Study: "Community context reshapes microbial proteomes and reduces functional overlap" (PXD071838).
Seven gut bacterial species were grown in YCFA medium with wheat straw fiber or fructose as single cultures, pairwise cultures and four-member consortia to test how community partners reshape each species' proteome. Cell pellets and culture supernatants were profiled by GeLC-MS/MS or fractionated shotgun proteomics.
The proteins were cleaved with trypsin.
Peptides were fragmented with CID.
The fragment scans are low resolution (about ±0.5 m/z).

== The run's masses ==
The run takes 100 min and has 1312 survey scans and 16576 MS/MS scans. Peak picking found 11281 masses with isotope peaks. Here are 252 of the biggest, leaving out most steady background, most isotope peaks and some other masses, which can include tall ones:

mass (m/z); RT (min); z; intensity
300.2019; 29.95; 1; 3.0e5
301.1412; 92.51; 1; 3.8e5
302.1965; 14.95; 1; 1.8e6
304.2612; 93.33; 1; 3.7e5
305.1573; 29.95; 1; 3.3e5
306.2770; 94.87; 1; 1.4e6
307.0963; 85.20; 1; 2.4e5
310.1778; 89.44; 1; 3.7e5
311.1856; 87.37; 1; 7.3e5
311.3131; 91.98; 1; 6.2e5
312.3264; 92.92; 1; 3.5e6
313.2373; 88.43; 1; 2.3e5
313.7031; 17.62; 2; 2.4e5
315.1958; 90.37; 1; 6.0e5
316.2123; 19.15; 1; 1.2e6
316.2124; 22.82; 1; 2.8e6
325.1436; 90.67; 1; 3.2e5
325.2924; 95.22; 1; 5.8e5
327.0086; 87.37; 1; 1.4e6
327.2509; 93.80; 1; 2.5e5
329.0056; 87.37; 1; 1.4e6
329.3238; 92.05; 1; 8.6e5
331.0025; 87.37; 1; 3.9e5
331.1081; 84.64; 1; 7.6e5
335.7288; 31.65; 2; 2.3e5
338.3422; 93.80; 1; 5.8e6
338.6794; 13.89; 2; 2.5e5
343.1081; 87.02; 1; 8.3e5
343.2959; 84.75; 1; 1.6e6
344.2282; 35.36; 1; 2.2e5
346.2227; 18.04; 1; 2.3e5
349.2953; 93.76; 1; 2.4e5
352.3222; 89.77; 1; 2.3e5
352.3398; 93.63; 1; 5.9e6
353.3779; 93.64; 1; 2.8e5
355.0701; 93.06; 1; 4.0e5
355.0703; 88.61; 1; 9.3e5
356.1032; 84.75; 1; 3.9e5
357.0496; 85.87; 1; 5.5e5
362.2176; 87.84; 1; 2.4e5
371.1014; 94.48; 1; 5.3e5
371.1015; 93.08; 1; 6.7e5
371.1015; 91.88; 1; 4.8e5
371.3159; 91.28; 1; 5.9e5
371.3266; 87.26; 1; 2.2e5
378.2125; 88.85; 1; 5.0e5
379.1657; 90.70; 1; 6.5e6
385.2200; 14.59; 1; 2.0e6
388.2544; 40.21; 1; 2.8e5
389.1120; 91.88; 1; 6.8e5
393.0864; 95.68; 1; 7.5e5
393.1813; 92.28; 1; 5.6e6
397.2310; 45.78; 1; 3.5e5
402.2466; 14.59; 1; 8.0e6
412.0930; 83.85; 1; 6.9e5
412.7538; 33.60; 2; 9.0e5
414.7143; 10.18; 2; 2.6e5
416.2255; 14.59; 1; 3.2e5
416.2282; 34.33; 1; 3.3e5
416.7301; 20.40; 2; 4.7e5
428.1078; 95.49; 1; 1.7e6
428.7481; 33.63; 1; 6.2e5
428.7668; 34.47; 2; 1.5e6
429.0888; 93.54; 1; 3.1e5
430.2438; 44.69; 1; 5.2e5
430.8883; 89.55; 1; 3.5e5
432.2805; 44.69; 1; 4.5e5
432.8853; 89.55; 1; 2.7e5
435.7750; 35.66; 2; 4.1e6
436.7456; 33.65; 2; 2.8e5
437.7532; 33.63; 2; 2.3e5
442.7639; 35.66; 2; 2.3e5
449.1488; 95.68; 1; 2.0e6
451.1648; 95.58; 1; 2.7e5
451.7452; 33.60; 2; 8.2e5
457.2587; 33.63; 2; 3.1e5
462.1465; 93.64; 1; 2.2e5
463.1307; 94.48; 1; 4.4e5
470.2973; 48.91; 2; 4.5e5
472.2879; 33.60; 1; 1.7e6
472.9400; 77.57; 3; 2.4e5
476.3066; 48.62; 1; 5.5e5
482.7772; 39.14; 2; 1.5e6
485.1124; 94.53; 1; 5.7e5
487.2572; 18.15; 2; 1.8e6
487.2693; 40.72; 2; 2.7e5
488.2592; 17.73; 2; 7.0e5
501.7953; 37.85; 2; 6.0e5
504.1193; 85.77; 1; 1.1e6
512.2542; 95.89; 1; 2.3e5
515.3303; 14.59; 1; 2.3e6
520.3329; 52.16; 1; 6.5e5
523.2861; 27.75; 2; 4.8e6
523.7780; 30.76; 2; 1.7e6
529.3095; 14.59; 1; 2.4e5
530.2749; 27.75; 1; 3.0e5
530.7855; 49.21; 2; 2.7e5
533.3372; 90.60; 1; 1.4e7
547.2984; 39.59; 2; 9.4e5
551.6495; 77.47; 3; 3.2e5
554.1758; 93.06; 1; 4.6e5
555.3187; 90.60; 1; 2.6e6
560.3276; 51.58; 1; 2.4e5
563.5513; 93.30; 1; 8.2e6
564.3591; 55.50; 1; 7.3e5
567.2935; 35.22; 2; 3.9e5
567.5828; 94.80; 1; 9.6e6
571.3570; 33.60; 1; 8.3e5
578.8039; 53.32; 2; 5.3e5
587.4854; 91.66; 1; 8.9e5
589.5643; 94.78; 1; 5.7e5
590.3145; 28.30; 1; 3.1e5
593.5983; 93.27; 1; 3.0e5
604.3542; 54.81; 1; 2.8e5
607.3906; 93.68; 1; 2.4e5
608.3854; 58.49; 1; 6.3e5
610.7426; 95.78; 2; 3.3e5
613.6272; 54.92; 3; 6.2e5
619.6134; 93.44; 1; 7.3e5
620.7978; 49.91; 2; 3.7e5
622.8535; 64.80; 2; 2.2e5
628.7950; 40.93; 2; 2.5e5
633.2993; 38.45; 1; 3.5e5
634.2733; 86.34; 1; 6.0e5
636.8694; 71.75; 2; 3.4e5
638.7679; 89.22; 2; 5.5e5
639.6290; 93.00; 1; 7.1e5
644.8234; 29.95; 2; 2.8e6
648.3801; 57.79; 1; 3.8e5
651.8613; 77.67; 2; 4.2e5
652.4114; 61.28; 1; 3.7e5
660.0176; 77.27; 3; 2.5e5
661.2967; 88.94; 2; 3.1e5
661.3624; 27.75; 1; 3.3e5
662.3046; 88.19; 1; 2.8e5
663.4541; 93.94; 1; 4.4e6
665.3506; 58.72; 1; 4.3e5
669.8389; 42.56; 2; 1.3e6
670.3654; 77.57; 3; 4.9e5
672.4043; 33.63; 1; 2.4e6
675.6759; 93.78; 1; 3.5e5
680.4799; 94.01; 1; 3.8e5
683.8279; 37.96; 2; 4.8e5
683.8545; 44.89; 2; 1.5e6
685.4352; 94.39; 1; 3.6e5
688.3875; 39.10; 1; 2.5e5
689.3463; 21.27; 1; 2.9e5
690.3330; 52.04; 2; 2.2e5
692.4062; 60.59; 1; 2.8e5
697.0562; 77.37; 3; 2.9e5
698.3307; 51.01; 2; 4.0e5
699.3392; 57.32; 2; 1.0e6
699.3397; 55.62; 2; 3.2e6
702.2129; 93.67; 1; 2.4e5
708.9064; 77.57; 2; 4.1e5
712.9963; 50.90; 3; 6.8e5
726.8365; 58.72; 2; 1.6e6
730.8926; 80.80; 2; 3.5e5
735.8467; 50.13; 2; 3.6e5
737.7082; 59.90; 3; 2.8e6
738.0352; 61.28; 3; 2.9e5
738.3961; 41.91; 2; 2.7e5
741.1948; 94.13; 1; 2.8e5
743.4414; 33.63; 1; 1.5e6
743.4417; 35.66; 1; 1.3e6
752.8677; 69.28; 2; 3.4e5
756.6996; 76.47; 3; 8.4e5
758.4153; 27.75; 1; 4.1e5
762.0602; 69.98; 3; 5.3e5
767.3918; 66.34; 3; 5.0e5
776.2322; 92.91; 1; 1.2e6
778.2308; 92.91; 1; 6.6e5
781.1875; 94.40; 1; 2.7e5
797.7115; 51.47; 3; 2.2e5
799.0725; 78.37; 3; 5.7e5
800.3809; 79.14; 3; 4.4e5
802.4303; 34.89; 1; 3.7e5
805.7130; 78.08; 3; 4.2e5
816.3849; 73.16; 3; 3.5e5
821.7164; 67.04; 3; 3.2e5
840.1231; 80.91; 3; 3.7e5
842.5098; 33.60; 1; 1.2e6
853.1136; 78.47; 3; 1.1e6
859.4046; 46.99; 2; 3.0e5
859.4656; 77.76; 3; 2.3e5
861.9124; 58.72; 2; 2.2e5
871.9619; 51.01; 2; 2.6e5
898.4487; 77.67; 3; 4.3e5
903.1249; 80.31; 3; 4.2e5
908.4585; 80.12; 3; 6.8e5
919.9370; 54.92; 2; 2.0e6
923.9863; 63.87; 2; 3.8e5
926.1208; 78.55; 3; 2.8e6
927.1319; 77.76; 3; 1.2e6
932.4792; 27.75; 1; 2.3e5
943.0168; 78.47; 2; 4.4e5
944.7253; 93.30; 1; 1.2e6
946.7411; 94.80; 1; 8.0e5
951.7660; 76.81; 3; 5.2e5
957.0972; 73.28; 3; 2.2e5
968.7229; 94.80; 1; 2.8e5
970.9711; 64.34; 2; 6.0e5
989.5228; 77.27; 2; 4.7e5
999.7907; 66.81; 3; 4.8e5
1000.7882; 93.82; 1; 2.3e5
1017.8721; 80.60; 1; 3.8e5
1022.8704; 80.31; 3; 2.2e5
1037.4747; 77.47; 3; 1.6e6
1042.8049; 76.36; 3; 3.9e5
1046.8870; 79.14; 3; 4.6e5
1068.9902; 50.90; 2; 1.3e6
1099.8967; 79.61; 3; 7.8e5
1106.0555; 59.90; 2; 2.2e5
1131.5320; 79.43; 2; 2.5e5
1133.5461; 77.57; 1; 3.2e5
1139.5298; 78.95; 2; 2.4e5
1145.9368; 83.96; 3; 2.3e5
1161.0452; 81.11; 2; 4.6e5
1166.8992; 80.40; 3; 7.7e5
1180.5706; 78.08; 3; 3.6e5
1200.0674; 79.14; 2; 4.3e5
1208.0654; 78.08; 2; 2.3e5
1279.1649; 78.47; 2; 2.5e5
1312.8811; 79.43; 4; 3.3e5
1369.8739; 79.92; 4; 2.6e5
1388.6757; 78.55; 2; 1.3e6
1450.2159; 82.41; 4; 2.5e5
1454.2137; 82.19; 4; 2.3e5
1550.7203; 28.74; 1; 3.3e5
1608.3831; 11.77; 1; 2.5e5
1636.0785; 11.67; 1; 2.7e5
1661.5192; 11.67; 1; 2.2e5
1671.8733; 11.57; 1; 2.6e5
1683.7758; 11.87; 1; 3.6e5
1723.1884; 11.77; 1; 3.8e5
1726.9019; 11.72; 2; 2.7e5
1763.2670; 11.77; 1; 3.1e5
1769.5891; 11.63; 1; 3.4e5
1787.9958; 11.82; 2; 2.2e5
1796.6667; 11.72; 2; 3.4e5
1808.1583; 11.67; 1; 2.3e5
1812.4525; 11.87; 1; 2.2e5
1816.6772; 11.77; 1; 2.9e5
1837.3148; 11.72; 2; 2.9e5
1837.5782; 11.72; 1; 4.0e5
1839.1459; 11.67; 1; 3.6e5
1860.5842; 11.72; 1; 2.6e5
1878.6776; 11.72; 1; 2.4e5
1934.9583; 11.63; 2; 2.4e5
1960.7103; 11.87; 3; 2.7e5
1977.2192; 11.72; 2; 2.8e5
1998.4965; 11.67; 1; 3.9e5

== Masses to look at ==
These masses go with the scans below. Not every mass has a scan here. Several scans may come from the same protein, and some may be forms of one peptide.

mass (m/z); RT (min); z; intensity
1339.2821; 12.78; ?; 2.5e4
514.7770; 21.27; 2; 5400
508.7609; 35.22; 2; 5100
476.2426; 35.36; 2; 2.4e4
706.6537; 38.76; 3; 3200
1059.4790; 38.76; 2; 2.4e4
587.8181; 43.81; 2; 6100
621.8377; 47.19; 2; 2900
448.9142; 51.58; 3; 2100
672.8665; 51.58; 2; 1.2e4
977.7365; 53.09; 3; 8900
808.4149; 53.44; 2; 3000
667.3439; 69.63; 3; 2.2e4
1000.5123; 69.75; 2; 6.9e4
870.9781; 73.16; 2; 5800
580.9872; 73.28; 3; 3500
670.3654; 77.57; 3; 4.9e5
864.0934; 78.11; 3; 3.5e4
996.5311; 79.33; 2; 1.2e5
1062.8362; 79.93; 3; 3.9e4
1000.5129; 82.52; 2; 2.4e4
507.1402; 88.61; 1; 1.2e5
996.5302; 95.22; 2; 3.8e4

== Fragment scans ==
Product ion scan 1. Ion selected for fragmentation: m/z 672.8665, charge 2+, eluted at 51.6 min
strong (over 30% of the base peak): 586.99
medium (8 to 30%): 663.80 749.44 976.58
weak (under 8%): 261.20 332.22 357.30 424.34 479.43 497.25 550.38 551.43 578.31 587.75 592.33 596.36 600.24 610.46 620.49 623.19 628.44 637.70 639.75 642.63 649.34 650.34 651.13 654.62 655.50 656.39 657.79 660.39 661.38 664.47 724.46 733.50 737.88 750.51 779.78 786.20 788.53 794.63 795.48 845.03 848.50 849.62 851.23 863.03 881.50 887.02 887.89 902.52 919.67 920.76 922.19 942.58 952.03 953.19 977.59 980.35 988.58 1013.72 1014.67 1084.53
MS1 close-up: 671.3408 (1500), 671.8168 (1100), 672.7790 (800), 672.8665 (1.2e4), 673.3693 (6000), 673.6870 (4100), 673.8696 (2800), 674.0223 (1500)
Peptide: ATPVGAVAQFAAGGK
Certainty: confident, 99%
Lower-ranked matches: nothing close
Ions assigned: 332.22 [y4]; 550.38 [y6]; 749.44 [y8]; 848.50 [y9]; 919.67 [y10]; 976.58 [y11]; 586.99 [y13++]; 497.25 [b6]; 596.36 [b7]; 795.48 [b9]; 1084.53 [b12]; 661.38 [y7-NH3]; 902.52 [y10-NH3]; 578.31 [b7-H2O]; 649.34 [b8-H2O]; 663.80 [prec-H2O++]; 551.43 [y6 13C]; 650.34 [b8-H2O 13C]; 750.51 [y8 13C]; 849.62 [y9 13C]; 920.76 [y10 13C]; 977.59 [y11 13C]

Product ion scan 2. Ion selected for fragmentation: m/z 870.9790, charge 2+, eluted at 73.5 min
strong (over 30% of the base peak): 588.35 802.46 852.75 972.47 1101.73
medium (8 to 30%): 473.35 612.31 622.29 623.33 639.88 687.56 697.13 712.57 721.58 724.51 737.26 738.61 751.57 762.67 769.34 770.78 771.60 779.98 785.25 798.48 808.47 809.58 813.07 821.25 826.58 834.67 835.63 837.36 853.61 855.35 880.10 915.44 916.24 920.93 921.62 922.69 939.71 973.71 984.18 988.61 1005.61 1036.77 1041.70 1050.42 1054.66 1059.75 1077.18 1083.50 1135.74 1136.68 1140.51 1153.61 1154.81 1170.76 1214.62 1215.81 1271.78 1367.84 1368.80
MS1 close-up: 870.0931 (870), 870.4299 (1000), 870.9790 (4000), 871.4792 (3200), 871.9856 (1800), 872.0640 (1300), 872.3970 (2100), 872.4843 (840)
Peptide: TVVLNLEGLDVDVAQR
Certainty: confident, 99%
Lower-ranked matches: nothing close
Ions assigned: 473.35 [y4]; 588.35 [y5]; 687.56 [y6]; 802.46 [y7]; 915.44 [y8]; 972.47 [y9]; 1101.73 [y10]; 1214.62 [y11]; 721.58 [y13++]; 769.34 [b7]; 826.58 [b8]; 939.71 [b9]; 1054.66 [b10]; 1153.61 [b11]; 1367.84 [b13]; 623.33 [b6-NH3]; 751.57 [b7-H2O]; 808.47 [b8-H2O]; 921.62 [b9-H2O]; 1135.74 [b11-H2O]; 1136.68 [b11-NH3]; 916.24 [y8 13C]; 1154.81 [b11 13C]; 1215.81 [y11 13C]; 1368.80 [b13 13C]

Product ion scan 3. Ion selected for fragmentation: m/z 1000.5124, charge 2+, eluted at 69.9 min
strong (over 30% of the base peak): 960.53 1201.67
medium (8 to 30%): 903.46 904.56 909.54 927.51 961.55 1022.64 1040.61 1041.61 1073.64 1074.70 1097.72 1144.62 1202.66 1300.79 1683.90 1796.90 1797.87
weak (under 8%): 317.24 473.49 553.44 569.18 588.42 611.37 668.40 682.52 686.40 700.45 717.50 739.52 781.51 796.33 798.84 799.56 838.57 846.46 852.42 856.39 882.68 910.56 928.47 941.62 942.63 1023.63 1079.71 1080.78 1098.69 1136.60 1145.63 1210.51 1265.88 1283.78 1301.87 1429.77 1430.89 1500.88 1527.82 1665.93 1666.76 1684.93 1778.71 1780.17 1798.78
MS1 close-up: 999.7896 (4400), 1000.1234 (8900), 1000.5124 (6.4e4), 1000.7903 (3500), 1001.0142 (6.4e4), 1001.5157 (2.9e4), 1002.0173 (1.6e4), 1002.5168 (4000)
Peptide: GLSIEAEVGAIGGEEDGVIGK
Certainty: confident, 99%
Lower-ranked matches: nothing close
Ions assigned: 317.24 [y3]; 473.49 [y5]; 588.42 [y6]; 717.50 [y7]; 846.46 [y8]; 903.46 [y9]; 960.53 [y10]; 1073.64 [y11]; 1144.62 [y12]; 1201.67 [y13]; 1300.79 [y14]; 1429.77 [y15]; 1500.88 [y16]; 799.56 [b8]; 856.39 [b9]; 927.51 [b10]; 1040.61 [b11]; 1097.72 [b12]; 1527.82 [b16]; 1683.90 [b18]; 1796.90 [b19]; 942.63 [y10-H2O]; 553.44 [b6-H2O]; 682.52 [b7-H2O]; 781.51 [b8-H2O]; 838.57 [b9-H2O]; 909.54 [b10-H2O]; 1022.64 [b11-H2O]; 1079.71 [b12-H2O]; 1136.60 [b13-H2O]; 1665.93 [b18-H2O]; 904.56 [y9 13C]; 910.56 [b10-H2O 13C]; 928.47 [b10 13C]; 961.55 [y10 13C]; 1041.61 [b11 13C]; 1074.70 [y11 13C]; 1080.78 [b12-H2O 13C]; 1098.69 [b12 13C]; 1145.63 [y12 13C]; 1202.66 [y13 13C]; 1301.87 [y14 13C]; 1430.89 [y15 13C]; 1666.76 [b18-H2O 13C]; 1684.93 [b18 13C]; 1797.87 [b19 13C]

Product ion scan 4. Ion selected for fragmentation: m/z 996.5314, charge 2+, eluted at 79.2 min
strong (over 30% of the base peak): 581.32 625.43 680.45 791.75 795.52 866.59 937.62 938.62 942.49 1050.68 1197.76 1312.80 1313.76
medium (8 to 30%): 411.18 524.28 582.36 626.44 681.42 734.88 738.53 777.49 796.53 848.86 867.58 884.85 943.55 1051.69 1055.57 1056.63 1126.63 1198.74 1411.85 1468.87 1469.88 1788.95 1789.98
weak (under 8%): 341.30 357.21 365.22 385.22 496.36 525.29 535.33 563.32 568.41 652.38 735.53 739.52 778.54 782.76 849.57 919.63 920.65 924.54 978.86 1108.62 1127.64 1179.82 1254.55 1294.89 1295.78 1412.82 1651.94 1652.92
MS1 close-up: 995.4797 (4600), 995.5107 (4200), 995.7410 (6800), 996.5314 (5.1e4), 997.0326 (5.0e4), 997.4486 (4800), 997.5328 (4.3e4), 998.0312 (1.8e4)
Peptide: (pyro)-QIADLGVDFLAAGIGNIHGK
Certainty: confident, 99%
Lower-ranked matches: nothing close
Ions assigned: 341.30 [y3]; 568.41 [y5]; 625.43 [y6]; 738.53 [y7]; 795.52 [y8]; 866.59 [y9]; 937.62 [y10]; 1050.68 [y11]; 1197.76 [y12]; 1312.80 [y13]; 1411.85 [y14]; 1468.87 [y15]; 734.88 [y15++]; 791.75 [y16++]; 848.86 [y17++]; 884.85 [y18++]; 411.18 [b4]; 524.28 [b5]; 581.32 [b6]; 680.45 [b7]; 942.49 [b9]; 1055.57 [b10]; 1126.63 [b11]; 1651.94 [b17]; 1788.95 [b18]; 849.57 [y9-NH3]; 919.63 [y10-H2O]; 920.65 [y10-NH3]; 1294.89 [y13-H2O]; 1295.78 [y13-NH3]; 563.32 [b6-H2O]; 924.54 [b9-H2O]; 1108.62 [b11-H2O]; 496.36 [a5]; 652.38 [a7]; 777.49 [b8-H2O or y8-H2O]; 525.29 [b5 13C]; 582.36 [b6 13C]; 626.44 [y6 13C]; 681.42 [b7 13C]; 739.52 [y7 13C]; 796.53 [y8 13C]; 867.58 [y9 13C]; 938.62 [y10 13C]; 943.55 [b9 13C]; 1051.69 [y11 13C]; 1056.63 [b10 13C]; 1127.64 [b11 13C]; 1198.74 [y12 13C]; 1313.76 [y13 13C]; 1412.82 [y14 13C]; 1469.88 [y15 13C]; 1652.92 [b17 13C]; 1789.98 [b18 13C]

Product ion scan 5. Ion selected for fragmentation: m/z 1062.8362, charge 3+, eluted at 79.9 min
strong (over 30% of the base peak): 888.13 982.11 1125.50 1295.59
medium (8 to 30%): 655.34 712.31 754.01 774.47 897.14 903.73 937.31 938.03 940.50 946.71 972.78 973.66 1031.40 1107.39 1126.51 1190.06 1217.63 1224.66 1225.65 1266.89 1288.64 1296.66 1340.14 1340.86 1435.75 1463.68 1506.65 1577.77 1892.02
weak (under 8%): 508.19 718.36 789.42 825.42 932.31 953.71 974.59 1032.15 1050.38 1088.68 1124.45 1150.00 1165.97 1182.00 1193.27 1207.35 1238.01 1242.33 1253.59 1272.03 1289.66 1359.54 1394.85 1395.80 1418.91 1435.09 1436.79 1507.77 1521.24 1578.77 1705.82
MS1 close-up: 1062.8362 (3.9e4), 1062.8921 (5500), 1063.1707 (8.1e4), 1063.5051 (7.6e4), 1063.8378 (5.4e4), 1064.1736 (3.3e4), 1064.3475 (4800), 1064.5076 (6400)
Peptide: IGDFDLIEANEAFAAQSVAVGQDLGFDMDK
Certainty: confident, 99%
Lower-ranked matches: nothing close
Ions assigned: 508.19 [y4]; 655.34 [y5]; 712.31 [y6]; 825.42 [y7]; 940.50 [y8]; 1125.50 [y10]; 1224.66 [y11]; 1295.59 [y12]; 1394.85 [y13]; 1107.39 [y21++]; 1207.35 [y23++]; 774.47 [b7]; 974.59 [b9]; 1088.68 [b10]; 1217.63 [b11]; 1288.64 [b12]; 1435.75 [b13]; 718.36 [b13++]; 1506.65 [b14]; 754.01 [b14++]; 1577.77 [b15]; 789.42 [b15++]; 1705.82 [b16]; 897.14 [b17++]; 1892.02 [b18]; 946.71 [b18++]; 982.11 [b19++]; 1031.40 [b20++]; 1266.89 [b25++]; 1340.14 [b26++]; 888.13 [b17-H2O++]; 1463.68 [y14-H2O or b28++]; 1126.51 [y10 13C]; 1225.65 [y11 13C]; 1289.66 [b12 13C]; 1296.66 [y12 13C]; 1395.80 [y13 13C]; 1436.79 [b13 13C]; 1507.77 [b14 13C]; 1578.77 [b15 13C]

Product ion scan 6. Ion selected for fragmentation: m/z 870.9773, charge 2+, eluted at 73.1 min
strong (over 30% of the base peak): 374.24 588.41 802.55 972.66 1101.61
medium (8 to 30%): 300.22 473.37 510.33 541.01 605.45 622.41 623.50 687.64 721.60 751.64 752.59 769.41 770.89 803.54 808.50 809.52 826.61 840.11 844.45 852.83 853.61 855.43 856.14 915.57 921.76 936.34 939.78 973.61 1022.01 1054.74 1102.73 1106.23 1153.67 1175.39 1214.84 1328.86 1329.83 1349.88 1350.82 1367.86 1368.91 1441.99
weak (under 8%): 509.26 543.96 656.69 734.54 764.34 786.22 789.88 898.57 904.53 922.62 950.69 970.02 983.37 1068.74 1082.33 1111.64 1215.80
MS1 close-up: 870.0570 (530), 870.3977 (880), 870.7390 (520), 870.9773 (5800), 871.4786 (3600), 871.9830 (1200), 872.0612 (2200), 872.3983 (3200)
The same precursor as scan 2 and at about the same time. Shared peaks include that scan's y5, y6, y7, y8, y9, y10, y11 and y13++.
Peptide: TVVLNLEGLDVDVAQR
Certainty: confident, 99%
Lower-ranked matches: nothing close
Ions assigned: 374.24 [y3]; 473.37 [y4]; 588.41 [y5]; 687.64 [y6]; 802.55 [y7]; 915.57 [y8]; 972.66 [y9]; 1101.61 [y10]; 1214.84 [y11]; 1328.86 [y12]; 1441.99 [y13]; 721.60 [y13++]; 300.22 [b3]; 826.61 [b8]; 939.78 [b9]; 1054.74 [b10]; 1153.67 [b11]; 1367.86 [b13]; 898.57 [y8-NH3]; 510.33 [b5-NH3]; 622.41 [b6-H2O]; 751.64 [b7-H2O]; 808.50 [b8-H2O]; 809.52 [b8-NH3]; 921.76 [b9-H2O]; 1349.88 [b13-H2O]; 1350.82 [b13-NH3]; 803.54 [y7 13C]; 973.61 [y9 13C]; 1102.73 [y10 13C]; 1215.80 [y11 13C]; 1329.83 [y12 13C]; 1368.91 [b13 13C]

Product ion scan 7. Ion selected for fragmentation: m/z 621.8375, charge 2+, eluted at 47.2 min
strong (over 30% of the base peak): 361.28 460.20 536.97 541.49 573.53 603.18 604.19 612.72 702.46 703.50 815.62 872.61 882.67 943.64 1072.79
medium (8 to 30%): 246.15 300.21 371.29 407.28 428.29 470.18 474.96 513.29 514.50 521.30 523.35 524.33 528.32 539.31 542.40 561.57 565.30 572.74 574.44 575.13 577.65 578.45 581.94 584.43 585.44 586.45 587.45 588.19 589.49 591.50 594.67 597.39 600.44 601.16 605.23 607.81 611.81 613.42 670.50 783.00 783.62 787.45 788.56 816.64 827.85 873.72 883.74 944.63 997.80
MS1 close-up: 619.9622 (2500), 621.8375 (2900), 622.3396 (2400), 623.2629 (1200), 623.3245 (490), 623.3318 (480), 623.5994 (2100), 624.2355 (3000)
Peptide: VAEAGIEIVDAR
Certainty: confident, 99%
Lower-ranked matches: nothing close
Ions assigned: 361.28 [y3]; 460.20 [y4]; 573.53 [y5]; 702.46 [y6]; 815.62 [y7]; 872.61 [y8]; 943.64 [y9]; 1072.79 [y10]; 536.97 [y10++]; 300.21 [b3]; 371.29 [b4]; 428.29 [b5]; 541.49 [b6]; 670.50 [b7]; 783.62 [b8]; 882.67 [b9]; 997.80 [b10]; 523.35 [b6-H2O]; 612.72 [prec-H2O++]; 542.40 [b6 13C]; 574.44 [y5 13C]; 703.50 [y6 13C]; 816.64 [y7 13C]; 873.72 [y8 13C]; 883.74 [b9 13C]; 944.63 [y9 13C]

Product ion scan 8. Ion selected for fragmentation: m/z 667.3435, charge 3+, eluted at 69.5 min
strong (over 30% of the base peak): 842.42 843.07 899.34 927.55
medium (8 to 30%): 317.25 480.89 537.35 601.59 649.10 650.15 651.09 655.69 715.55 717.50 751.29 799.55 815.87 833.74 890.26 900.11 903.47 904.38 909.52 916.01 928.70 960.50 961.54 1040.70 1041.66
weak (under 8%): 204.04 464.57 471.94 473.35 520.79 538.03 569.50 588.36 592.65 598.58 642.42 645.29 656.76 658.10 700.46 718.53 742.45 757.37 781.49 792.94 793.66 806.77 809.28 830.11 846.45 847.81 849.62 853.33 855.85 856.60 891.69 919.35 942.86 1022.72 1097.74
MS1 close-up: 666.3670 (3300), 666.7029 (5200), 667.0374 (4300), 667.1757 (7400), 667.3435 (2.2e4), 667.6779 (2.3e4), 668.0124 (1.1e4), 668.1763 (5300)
The same neutral mass as scan 3, at another charge and at about the same time. Shared peaks include that scan's b12, y3, y5, y6, y7, y8, y9 and y10.
Peptide: GLSIEAEVGAIGGEEDGVIGK
Certainty: confident, 99%
Lower-ranked matches: nothing close
Ions assigned: 317.25 [y3]; 473.35 [y5]; 588.36 [y6]; 717.50 [y7]; 846.45 [y8]; 903.47 [y9]; 960.50 [y10]; 480.89 [y10++]; 537.35 [y11++]; 601.59 [y13++]; 715.55 [y15++]; 751.29 [y16++]; 815.87 [y17++]; 799.55 [b8]; 856.60 [b9]; 1040.70 [b11]; 1097.74 [b12]; 792.94 [b17++]; 842.42 [b18++]; 899.34 [b19++]; 781.49 [b8-H2O]; 909.52 [b10-H2O]; 833.74 [b18-H2O++]; 890.26 [b19-H2O++]; 927.55 [b10 or b20++]; 718.53 [y7 13C]; 904.38 [y9 13C]; 961.54 [y10 13C]; 1041.66 [b11 13C]

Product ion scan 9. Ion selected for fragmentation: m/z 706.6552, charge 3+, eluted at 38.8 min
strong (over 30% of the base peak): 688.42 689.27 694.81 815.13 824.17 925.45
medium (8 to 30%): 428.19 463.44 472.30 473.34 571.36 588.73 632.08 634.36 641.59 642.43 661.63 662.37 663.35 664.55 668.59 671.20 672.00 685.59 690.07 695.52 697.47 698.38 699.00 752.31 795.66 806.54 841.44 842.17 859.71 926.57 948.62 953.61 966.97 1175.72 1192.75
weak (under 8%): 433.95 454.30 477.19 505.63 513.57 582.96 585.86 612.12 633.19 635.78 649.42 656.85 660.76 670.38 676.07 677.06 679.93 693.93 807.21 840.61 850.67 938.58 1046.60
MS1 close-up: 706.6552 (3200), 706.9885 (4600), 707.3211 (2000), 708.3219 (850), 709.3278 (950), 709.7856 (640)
Peptide: VSDVAPYTDGSTPSGSSAYEK
Certainty: probable, 90%
Lower-ranked matches: nothing close
Ions assigned: 925.45 [y9]; 463.44 [y9++]; 585.86 [y12++]; 693.93 [y14++]; 824.17 [y16++]; 859.71 [y17++]; 472.30 [b5]; 948.62 [b9]; 840.61 [b18++]; 815.13 [y16-H2O++]; 454.30 [b5-H2O]; 926.57 [y9 13C]

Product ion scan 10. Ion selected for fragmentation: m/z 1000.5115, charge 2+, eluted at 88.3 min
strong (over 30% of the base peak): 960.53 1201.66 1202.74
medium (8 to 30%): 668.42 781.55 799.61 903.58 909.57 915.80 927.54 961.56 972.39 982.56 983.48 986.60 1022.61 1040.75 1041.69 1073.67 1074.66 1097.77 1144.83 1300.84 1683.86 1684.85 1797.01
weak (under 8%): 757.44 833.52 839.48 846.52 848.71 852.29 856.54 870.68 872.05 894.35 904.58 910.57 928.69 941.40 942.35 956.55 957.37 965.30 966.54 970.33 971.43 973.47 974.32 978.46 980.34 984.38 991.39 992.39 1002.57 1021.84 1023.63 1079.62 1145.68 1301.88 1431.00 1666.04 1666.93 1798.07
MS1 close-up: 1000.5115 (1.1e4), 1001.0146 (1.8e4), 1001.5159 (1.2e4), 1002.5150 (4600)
The same neutral mass as scan 8, at another charge, but 19 min later. Recurring here: that scan's b8, b9, b11, b12, y8, y9 and y10.
Peptide: GLSIEAEVGAIGGEEDGVIGK
Certainty: confident, 99%
Lower-ranked matches: nothing close
Ions assigned: 846.52 [y8]; 903.58 [y9]; 960.53 [y10]; 1073.67 [y11]; 1144.83 [y12]; 1201.66 [y13]; 1300.84 [y14]; 872.05 [y18++]; 915.80 [y19++]; 972.39 [y20++]; 799.61 [b8]; 856.54 [b9]; 927.54 [b10]; 1040.75 [b11]; 1097.77 [b12]; 1683.86 [b18]; 1797.01 [b19]; 781.55 [b8-H2O]; 909.57 [b10-H2O]; 1022.61 [b11-H2O]; 1079.62 [b12-H2O]; 1666.04 [b18-H2O]; 904.58 [y9 13C]; 910.57 [b10-H2O 13C]; 928.69 [b10 13C]; 961.56 [y10 13C]; 1023.63 [b11-H2O 13C]; 1041.69 [b11 13C]; 1074.66 [y11 13C]; 1145.68 [y12 13C]; 1202.74 [y13 13C]; 1301.88 [y14 13C]; 1666.93 [b18-H2O 13C]; 1684.85 [b18 13C]; 1798.07 [b19 13C]

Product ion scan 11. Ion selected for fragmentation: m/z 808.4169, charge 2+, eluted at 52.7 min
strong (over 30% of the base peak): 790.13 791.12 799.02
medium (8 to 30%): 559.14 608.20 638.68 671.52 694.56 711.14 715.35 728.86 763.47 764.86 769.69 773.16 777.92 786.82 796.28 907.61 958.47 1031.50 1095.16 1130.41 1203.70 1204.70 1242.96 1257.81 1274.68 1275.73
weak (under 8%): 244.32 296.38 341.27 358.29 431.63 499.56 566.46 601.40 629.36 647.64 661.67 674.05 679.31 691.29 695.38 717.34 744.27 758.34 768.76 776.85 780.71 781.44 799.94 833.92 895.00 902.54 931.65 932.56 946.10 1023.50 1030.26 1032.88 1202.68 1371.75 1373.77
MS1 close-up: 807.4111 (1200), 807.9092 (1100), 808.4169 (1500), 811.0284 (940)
Peptide: no peptide assigned

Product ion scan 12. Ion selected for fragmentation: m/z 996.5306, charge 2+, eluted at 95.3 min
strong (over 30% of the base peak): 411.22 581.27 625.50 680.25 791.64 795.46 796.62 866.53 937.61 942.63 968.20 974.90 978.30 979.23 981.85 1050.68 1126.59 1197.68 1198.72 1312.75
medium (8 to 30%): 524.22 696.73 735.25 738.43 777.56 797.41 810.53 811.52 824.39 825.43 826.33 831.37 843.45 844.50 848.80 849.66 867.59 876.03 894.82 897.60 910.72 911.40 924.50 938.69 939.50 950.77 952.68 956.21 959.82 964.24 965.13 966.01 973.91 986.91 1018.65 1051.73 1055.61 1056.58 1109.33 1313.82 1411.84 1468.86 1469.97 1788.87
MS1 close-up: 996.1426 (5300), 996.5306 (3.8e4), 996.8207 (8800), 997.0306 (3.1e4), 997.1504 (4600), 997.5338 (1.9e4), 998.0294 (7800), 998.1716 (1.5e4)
Same precursor as scan 4, but 16 min later. The peaks in common include that scan's y9, y10, y11, y12, y13, y14, y15 and y16++.
Peptide: (pyro)-QIADLGVDFLAAGIGNIHGK
Certainty: confident, 99%
Lower-ranked matches: nothing close
Ions assigned: 625.50 [y6]; 738.43 [y7]; 866.53 [y9]; 937.61 [y10]; 1050.68 [y11]; 1197.68 [y12]; 1312.75 [y13]; 1411.84 [y14]; 1468.86 [y15]; 791.64 [y16++]; 411.22 [b4]; 524.22 [b5]; 581.27 [b6]; 680.25 [b7]; 942.63 [b9]; 1055.61 [b10]; 1126.59 [b11]; 1788.87 [b18]; 924.50 [b9-H2O]; 777.56 [y8-H2O or b8-H2O]; 795.46 [y8 or b8]; 867.59 [y9 13C]; 938.69 [y10 13C]; 1051.73 [y11 13C]; 1198.72 [y12 13C]; 1313.82 [y13 13C]

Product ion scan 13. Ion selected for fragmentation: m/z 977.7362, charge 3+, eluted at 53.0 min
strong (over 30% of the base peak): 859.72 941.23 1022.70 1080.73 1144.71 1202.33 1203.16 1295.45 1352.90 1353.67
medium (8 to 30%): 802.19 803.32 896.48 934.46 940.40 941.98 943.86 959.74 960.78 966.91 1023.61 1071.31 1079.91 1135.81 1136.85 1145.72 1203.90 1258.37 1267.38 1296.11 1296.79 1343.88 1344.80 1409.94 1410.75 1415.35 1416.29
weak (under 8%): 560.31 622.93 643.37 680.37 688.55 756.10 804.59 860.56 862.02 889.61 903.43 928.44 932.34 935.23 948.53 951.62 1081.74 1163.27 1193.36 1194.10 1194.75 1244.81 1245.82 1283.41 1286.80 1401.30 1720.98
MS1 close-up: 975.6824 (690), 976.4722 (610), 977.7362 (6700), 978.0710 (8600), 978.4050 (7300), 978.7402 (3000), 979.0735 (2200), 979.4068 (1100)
Peptide: LNDGEDEDYYDNEDDYYDKGTAALK
Certainty: confident, 99%
Lower-ranked matches: nothing close
Ions assigned: 560.31 [y6]; 688.55 [y7]; 1244.81 [y11]; 622.93 [y11++]; 680.37 [y12++]; 802.19 [y14++]; 859.72 [y15++]; 941.23 [y16++]; 1022.70 [y17++]; 1079.91 [y18++]; 1144.71 [y19++]; 1202.33 [y20++]; 1295.45 [y22++]; 1352.90 [y23++]; 1409.94 [y24++]; 948.53 [y9-H2O]; 1343.88 [y23-H2O++ or y23-NH3++]; 1245.82 [y11 13C]

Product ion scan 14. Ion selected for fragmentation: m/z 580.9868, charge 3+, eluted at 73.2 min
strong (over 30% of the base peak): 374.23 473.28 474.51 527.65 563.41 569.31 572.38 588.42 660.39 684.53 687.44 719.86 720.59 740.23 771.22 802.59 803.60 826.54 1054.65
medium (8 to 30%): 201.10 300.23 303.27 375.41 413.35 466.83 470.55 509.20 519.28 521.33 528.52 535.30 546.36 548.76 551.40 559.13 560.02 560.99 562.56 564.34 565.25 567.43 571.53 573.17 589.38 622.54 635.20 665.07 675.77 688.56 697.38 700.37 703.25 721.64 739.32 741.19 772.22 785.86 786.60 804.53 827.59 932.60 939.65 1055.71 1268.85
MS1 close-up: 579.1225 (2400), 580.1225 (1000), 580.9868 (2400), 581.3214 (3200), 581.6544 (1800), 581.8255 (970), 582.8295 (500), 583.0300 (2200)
The same neutral mass as scan 6, in a different charge state and at about the same time. Recurring here: that scan's b8, b9, b10, y3, y4, y5, y6 and y7.
Peptide: TVVLNLEGLDVDVAQR
Certainty: confident, 99%
Lower-ranked matches: nothing close
Ions assigned: 303.27 [y2]; 374.23 [y3]; 473.28 [y4]; 588.42 [y5]; 687.44 [y6]; 802.59 [y7]; 551.40 [y10++]; 665.07 [y12++]; 771.22 [y14++]; 201.10 [b2]; 300.23 [b3]; 413.35 [b4]; 826.54 [b8]; 939.65 [b9]; 470.55 [b9++]; 1054.65 [b10]; 527.65 [b10++]; 1268.85 [b12]; 635.20 [b12++]; 684.53 [b13++]; 719.86 [b14++]; 622.54 [b6-H2O]; 375.41 [y3 13C]; 589.38 [y5 13C]; 688.56 [y6 13C]; 827.59 [b8 13C]; 1055.71 [b10 13C]

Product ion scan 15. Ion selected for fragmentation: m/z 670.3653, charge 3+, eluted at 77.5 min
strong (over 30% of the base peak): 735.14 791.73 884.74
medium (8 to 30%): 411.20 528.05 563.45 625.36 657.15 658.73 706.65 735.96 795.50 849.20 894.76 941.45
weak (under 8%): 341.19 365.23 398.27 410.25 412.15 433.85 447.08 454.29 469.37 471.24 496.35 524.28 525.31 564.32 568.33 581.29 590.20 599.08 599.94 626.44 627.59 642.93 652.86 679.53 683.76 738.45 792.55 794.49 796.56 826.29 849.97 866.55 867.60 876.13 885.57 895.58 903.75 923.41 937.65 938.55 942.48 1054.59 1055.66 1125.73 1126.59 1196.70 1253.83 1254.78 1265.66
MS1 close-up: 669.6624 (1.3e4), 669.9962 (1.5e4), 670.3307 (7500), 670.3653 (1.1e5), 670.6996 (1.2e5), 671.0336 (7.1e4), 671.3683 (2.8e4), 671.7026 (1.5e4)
Relative to scan 4, this peptide measures about 17.03 Da heavier. The peaks in common include that scan's y7, y8, y9, y10, y15++, y16++, y17++ and y18++.
Peptide: QIADLGVDFLAAGIGNIHGK
Certainty: confident, 99%
Lower-ranked matches: nothing close
Ions assigned: 341.19 [y3]; 568.33 [y5]; 625.36 [y6]; 738.45 [y7]; 795.50 [y8]; 866.55 [y9]; 433.85 [y9++]; 937.65 [y10]; 469.37 [y10++]; 657.15 [y13++]; 706.65 [y14++]; 735.14 [y15++]; 791.73 [y16++]; 849.20 [y17++]; 884.74 [y18++]; 410.25 [b4-H2O]; 411.20 [b4-NH3]; 524.28 [b5-NH3]; 581.29 [b6-NH3]; 794.49 [b8-H2O]; 1054.59 [b10-H2O]; 1125.73 [b11-H2O]; 563.45 [b11-H2O++]; 894.76 [b18-H2O++]; 528.05 [b10-H2O++ or y16+++]; 941.45 [b9-H2O or y19++]; 412.15 [b4-NH3 13C]; 525.31 [b5-NH3 13C]; 626.44 [y6 13C]; 796.56 [y8 13C]; 867.60 [y9 13C]; 938.55 [y10 13C]; 1055.66 [b10-H2O 13C]

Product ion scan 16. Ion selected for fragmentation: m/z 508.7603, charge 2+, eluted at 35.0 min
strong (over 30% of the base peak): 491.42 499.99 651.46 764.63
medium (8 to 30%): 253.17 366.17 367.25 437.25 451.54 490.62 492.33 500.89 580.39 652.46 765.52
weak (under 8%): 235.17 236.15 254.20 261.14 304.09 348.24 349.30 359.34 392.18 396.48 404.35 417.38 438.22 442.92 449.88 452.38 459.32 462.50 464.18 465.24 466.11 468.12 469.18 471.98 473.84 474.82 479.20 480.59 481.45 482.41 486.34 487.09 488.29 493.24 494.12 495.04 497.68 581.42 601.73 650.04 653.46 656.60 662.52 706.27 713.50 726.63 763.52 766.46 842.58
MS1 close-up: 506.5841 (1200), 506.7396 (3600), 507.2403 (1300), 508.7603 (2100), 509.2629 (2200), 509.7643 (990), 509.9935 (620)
Peptide: DHLAYLER
Certainty: confident, 99%
Lower-ranked matches: nothing close
Ions assigned: 417.38 [y3]; 580.39 [y4]; 651.46 [y5]; 764.63 [y6]; 451.54 [y7++]; 253.17 [b2]; 366.17 [b3]; 437.25 [b4]; 713.50 [b6]; 842.58 [b7]; 235.17 [b2-H2O]; 348.24 [b3-H2O]; 499.99 [prec-H2O++]; 652.46 [y5 13C]; 765.52 [y6 13C]

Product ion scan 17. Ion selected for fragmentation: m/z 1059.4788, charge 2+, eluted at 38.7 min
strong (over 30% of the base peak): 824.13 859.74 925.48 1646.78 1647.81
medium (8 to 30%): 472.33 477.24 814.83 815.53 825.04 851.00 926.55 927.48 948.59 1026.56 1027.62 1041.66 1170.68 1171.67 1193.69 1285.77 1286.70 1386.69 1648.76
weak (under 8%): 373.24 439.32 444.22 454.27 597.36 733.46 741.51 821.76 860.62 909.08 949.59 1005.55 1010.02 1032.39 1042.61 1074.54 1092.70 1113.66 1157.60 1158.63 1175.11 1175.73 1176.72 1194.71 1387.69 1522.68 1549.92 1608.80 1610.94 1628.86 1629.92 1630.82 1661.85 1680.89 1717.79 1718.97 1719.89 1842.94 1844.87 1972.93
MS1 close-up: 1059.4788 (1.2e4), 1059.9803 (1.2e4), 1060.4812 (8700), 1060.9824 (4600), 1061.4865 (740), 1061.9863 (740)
Same neutral mass as scan 9, in a different charge state and at about the same time. Shared peaks include that scan's b5, b9, y9, y16++ and y17++.
Peptide: VSDVAPYTDGSTPSGSSAYEK
Certainty: confident, 99%
Lower-ranked matches: nothing close
Ions assigned: 439.32 [y3]; 597.36 [y5]; 741.51 [y7]; 925.48 [y9]; 1026.56 [y10]; 1113.66 [y11]; 1170.68 [y12]; 1285.77 [y13]; 1386.69 [y14]; 1646.78 [y16]; 824.13 [y16++]; 1717.79 [y17]; 859.74 [y17++]; 909.08 [y18++]; 1010.02 [y20++]; 472.33 [b5]; 948.59 [b9]; 1005.55 [b10]; 1092.70 [b11]; 1193.69 [b12]; 1608.80 [b17]; 1842.94 [b19]; 1628.86 [y16-H2O]; 454.27 [b5-H2O]; 815.53 [b8-H2O]; 1074.54 [b11-H2O]; 1175.73 [b12-H2O]; 1661.85 [b18-H2O]; 373.24 [a4]; 926.55 [y9 13C]; 949.59 [b9 13C]; 1027.62 [y10 13C]; 1171.67 [y12 13C]; 1194.71 [b12 13C]; 1286.70 [y13 13C]; 1387.69 [y14 13C]; 1647.81 [y16 13C]; 1718.97 [y17 13C]

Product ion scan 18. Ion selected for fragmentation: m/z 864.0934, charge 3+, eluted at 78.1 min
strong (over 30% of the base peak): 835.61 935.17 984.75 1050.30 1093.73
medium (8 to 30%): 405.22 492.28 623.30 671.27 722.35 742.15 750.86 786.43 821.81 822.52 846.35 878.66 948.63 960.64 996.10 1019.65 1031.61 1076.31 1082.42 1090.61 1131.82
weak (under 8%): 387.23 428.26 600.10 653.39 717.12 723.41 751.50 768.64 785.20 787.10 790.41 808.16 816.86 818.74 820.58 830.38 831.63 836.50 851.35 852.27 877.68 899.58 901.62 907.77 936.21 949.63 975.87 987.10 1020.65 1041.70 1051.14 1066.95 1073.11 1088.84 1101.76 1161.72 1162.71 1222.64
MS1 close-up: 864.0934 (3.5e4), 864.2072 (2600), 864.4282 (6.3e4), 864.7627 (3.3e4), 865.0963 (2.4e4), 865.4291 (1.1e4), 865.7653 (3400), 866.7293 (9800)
Peptide: DGGVVTAANSSGINDAAAAIIVMSEEK
Certainty: confident, 99%
Lower-ranked matches: nothing close
Ions assigned: 405.22 [y3]; 492.28 [y4]; 623.30 [y5]; 722.35 [y6]; 835.61 [y7]; 948.63 [y8]; 1019.65 [y9]; 1090.61 [y10]; 1161.72 [y11]; 960.64 [y19++]; 996.10 [y20++]; 1031.61 [y21++]; 1082.42 [y22++]; 1131.82 [y23++]; 428.26 [b5]; 671.27 [b8]; 750.86 [b17++]; 786.43 [b18++]; 821.81 [b19++]; 878.66 [b20++]; 935.17 [b21++]; 984.75 [b22++]; 1050.30 [b23++]; 1093.73 [b24++]; 1222.64 [b26++]; 387.23 [y3-H2O]; 653.39 [b8-H2O]; 742.15 [b17-H2O++]; 723.41 [y6 13C]; 836.50 [y7 13C]; 949.63 [y8 13C]; 1020.65 [y9 13C]; 1162.71 [y11 13C]

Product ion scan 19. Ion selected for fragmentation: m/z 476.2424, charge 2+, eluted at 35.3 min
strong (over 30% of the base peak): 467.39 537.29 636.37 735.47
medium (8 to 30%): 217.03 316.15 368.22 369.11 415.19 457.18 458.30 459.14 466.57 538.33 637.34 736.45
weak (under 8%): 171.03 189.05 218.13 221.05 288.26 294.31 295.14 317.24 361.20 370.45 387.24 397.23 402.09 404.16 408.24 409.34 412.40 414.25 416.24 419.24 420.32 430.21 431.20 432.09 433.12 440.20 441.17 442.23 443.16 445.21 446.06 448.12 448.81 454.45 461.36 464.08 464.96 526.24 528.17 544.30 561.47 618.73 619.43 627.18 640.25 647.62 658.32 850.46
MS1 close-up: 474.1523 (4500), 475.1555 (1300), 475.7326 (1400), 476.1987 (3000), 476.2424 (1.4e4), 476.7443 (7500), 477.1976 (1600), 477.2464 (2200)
Peptide: TDVVENFK
Certainty: confident, 99%
Lower-ranked matches: nothing close
Ions assigned: 294.31 [y2]; 408.24 [y3]; 537.29 [y4]; 636.37 [y5]; 735.47 [y6]; 368.22 [y6++]; 850.46 [y7]; 217.03 [b2]; 316.15 [b3]; 415.19 [b4]; 544.30 [b5]; 658.32 [b6]; 397.23 [b4-H2O]; 526.24 [b5-H2O]; 189.05 [a2]; 288.26 [a3]; 387.24 [a4]; 467.39 [prec-H2O++]; 409.34 [y3 13C]; 416.24 [b4 13C]; 538.33 [y4 13C]; 637.34 [y5 13C]; 736.45 [y6 13C]

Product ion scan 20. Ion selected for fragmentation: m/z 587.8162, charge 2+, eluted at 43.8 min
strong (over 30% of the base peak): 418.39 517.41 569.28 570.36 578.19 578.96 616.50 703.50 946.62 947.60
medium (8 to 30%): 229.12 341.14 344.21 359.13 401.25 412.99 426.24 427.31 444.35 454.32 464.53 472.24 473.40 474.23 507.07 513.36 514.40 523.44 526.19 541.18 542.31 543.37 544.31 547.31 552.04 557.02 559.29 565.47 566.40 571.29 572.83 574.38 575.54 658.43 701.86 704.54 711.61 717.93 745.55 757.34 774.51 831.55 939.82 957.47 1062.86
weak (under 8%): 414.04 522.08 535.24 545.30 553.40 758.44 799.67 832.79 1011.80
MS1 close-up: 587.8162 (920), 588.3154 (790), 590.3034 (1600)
Peptide: LDDGASVVSIAK
Certainty: confident, 99%
Lower-ranked matches: nothing close
Ions assigned: 418.39 [y4]; 517.41 [y5]; 616.50 [y6]; 703.50 [y7]; 774.51 [y8]; 831.55 [y9]; 946.62 [y10]; 229.12 [b2]; 344.21 [b3]; 401.25 [b4]; 472.24 [b5]; 559.29 [b6]; 658.43 [b7]; 757.34 [b8]; 957.47 [b10]; 454.32 [b5-H2O]; 444.35 [a5]; 578.96 [prec-H2O++]; 704.54 [y7 13C]; 947.60 [y10 13C]

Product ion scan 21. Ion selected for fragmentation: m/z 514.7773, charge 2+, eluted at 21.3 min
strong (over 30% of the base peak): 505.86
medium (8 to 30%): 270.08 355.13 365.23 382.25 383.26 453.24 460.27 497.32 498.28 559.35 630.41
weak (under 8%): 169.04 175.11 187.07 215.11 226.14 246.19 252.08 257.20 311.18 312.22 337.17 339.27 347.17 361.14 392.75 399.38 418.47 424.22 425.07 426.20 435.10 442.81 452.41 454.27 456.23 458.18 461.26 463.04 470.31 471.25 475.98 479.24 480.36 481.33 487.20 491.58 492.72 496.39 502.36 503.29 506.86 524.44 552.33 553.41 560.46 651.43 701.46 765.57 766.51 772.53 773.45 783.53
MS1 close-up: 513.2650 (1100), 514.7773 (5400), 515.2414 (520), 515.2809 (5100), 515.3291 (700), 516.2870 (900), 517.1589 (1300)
Peptide: QQAAAVVDAR
Certainty: confident, 99%
Lower-ranked matches: nothing close
Ions assigned: 246.19 [y2]; 361.14 [y3]; 460.27 [y4]; 559.35 [y5]; 630.41 [y6]; 701.46 [y7]; 772.53 [y8]; 311.18 [b3-NH3]; 382.25 [b4-NH3]; 453.24 [b5-NH3]; 552.33 [b6-NH3]; 651.43 [b7-NH3]; 505.86 [prec-H2O++]; 454.27 [b5-NH3 13C]; 461.26 [y4 13C]; 553.41 [b6-NH3 13C]; 560.46 [y5 13C]; 773.45 [y8 13C]

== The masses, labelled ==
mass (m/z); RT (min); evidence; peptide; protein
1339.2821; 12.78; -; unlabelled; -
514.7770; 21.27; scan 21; QQAAAVVDAR; SPFH domain / Band 7 family protein (A0A1M5PLI6)
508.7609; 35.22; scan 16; DHLAYLER; Pyruvate:ferredoxin oxidoreductase (A0A1M5XY24)
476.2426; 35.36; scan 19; TDVVENFK; Pyruvate:ferredoxin oxidoreductase (A0A1M5XY24)
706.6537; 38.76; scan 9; VSDVAPYTDGSTPSGSSAYEK; Pyruvate:ferredoxin oxidoreductase (A0A1M5XY24)
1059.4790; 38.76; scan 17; VSDVAPYTDGSTPSGSSAYEK; Pyruvate:ferredoxin oxidoreductase (A0A1M5XY24)
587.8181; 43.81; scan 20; LDDGASVVSIAK; gyrA
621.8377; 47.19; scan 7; VAEAGIEIVDAR; SPFH domain / Band 7 family protein (A0A1M5PLI6)
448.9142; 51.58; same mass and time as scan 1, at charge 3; ATPVGAVAQFAAGGK; Pyruvate:ferredoxin oxidoreductase (A0A1M5XY24)
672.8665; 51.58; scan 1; ATPVGAVAQFAAGGK; Pyruvate:ferredoxin oxidoreductase (A0A1M5XY24)
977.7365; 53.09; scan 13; LNDGEDEDYYDNEDDYYDKGTAALK; sepF
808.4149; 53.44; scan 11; unlabelled; -
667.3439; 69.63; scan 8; GLSIEAEVGAIGGEEDGVIGK; Fructose-bisphosphate aldolase, class II (A0A1M5ZPN4)
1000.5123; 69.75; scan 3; GLSIEAEVGAIGGEEDGVIGK; Fructose-bisphosphate aldolase, class II (A0A1M5ZPN4)
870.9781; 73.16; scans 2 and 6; TVVLNLEGLDVDVAQR; sepF
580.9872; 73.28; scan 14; TVVLNLEGLDVDVAQR; sepF
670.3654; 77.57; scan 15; QIADLGVDFLAAGIGNIHGK; Fructose-bisphosphate aldolase, class II (A0A1M5ZPN4)
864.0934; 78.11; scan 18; DGGVVTAANSSGINDAAAAIIVMSEEK; Acetyl-CoA acetyltransferase (A0A1M6GEC1)
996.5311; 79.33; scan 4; (pyro)-QIADLGVDFLAAGIGNIHGK; Fructose-bisphosphate aldolase, class II (A0A1M5ZPN4)
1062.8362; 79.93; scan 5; IGDFDLIEANEAFAAQSVAVGQDLGFDMDK; Acetyl-CoA acetyltransferase (A0A1M6GEC1)
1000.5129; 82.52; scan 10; GLSIEAEVGAIGGEEDGVIGK; Fructose-bisphosphate aldolase, class II (A0A1M5ZPN4)
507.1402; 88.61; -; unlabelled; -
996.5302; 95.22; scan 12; (pyro)-QIADLGVDFLAAGIGNIHGK; Fructose-bisphosphate aldolase, class II (A0A1M5ZPN4)

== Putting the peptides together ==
- Scans 1, 9, 16, 17 and 19: 4 peptides of Pyruvate:ferredoxin oxidoreductase (SAMN02745229_01393, A0A1M5XY24, Butyrivibrio fibrisolvens). These scans cover residues 661-681, 795-802, 1007-1021 and 1161-1168 of its 1177 residues.
- Scans 2, 6, 13 and 14: 2 peptides of Cell division protein SepF (sepF, A0A1M5WN82, Butyrivibrio fibrisolvens). These scans cover residues 13-37 and 104-119 of its 176 residues.
- Scans 3, 4, 8, 10, 12 and 15: 2 peptides of Fructose-bisphosphate aldolase, class II (SAMN02745229_02532, A0A1M5ZPN4, Butyrivibrio fibrisolvens). These scans cover residues 129-149 and 160-179 of its 289 residues.
- Scans 5 and 18: 2 peptides of Acetyl-CoA acetyltransferase (SAMN02745229_04076, A0A1M6GEC1, Butyrivibrio fibrisolvens). These scans cover residues 239-265 and 309-338 of its 394 residues.
- Scans 7 and 21: 2 peptides of SPFH domain / Band 7 family protein (SAMN02745229_00027, A0A1M5PLI6, Butyrivibrio fibrisolvens). These scans cover residues 254-265 and 283-292 of its 350 residues.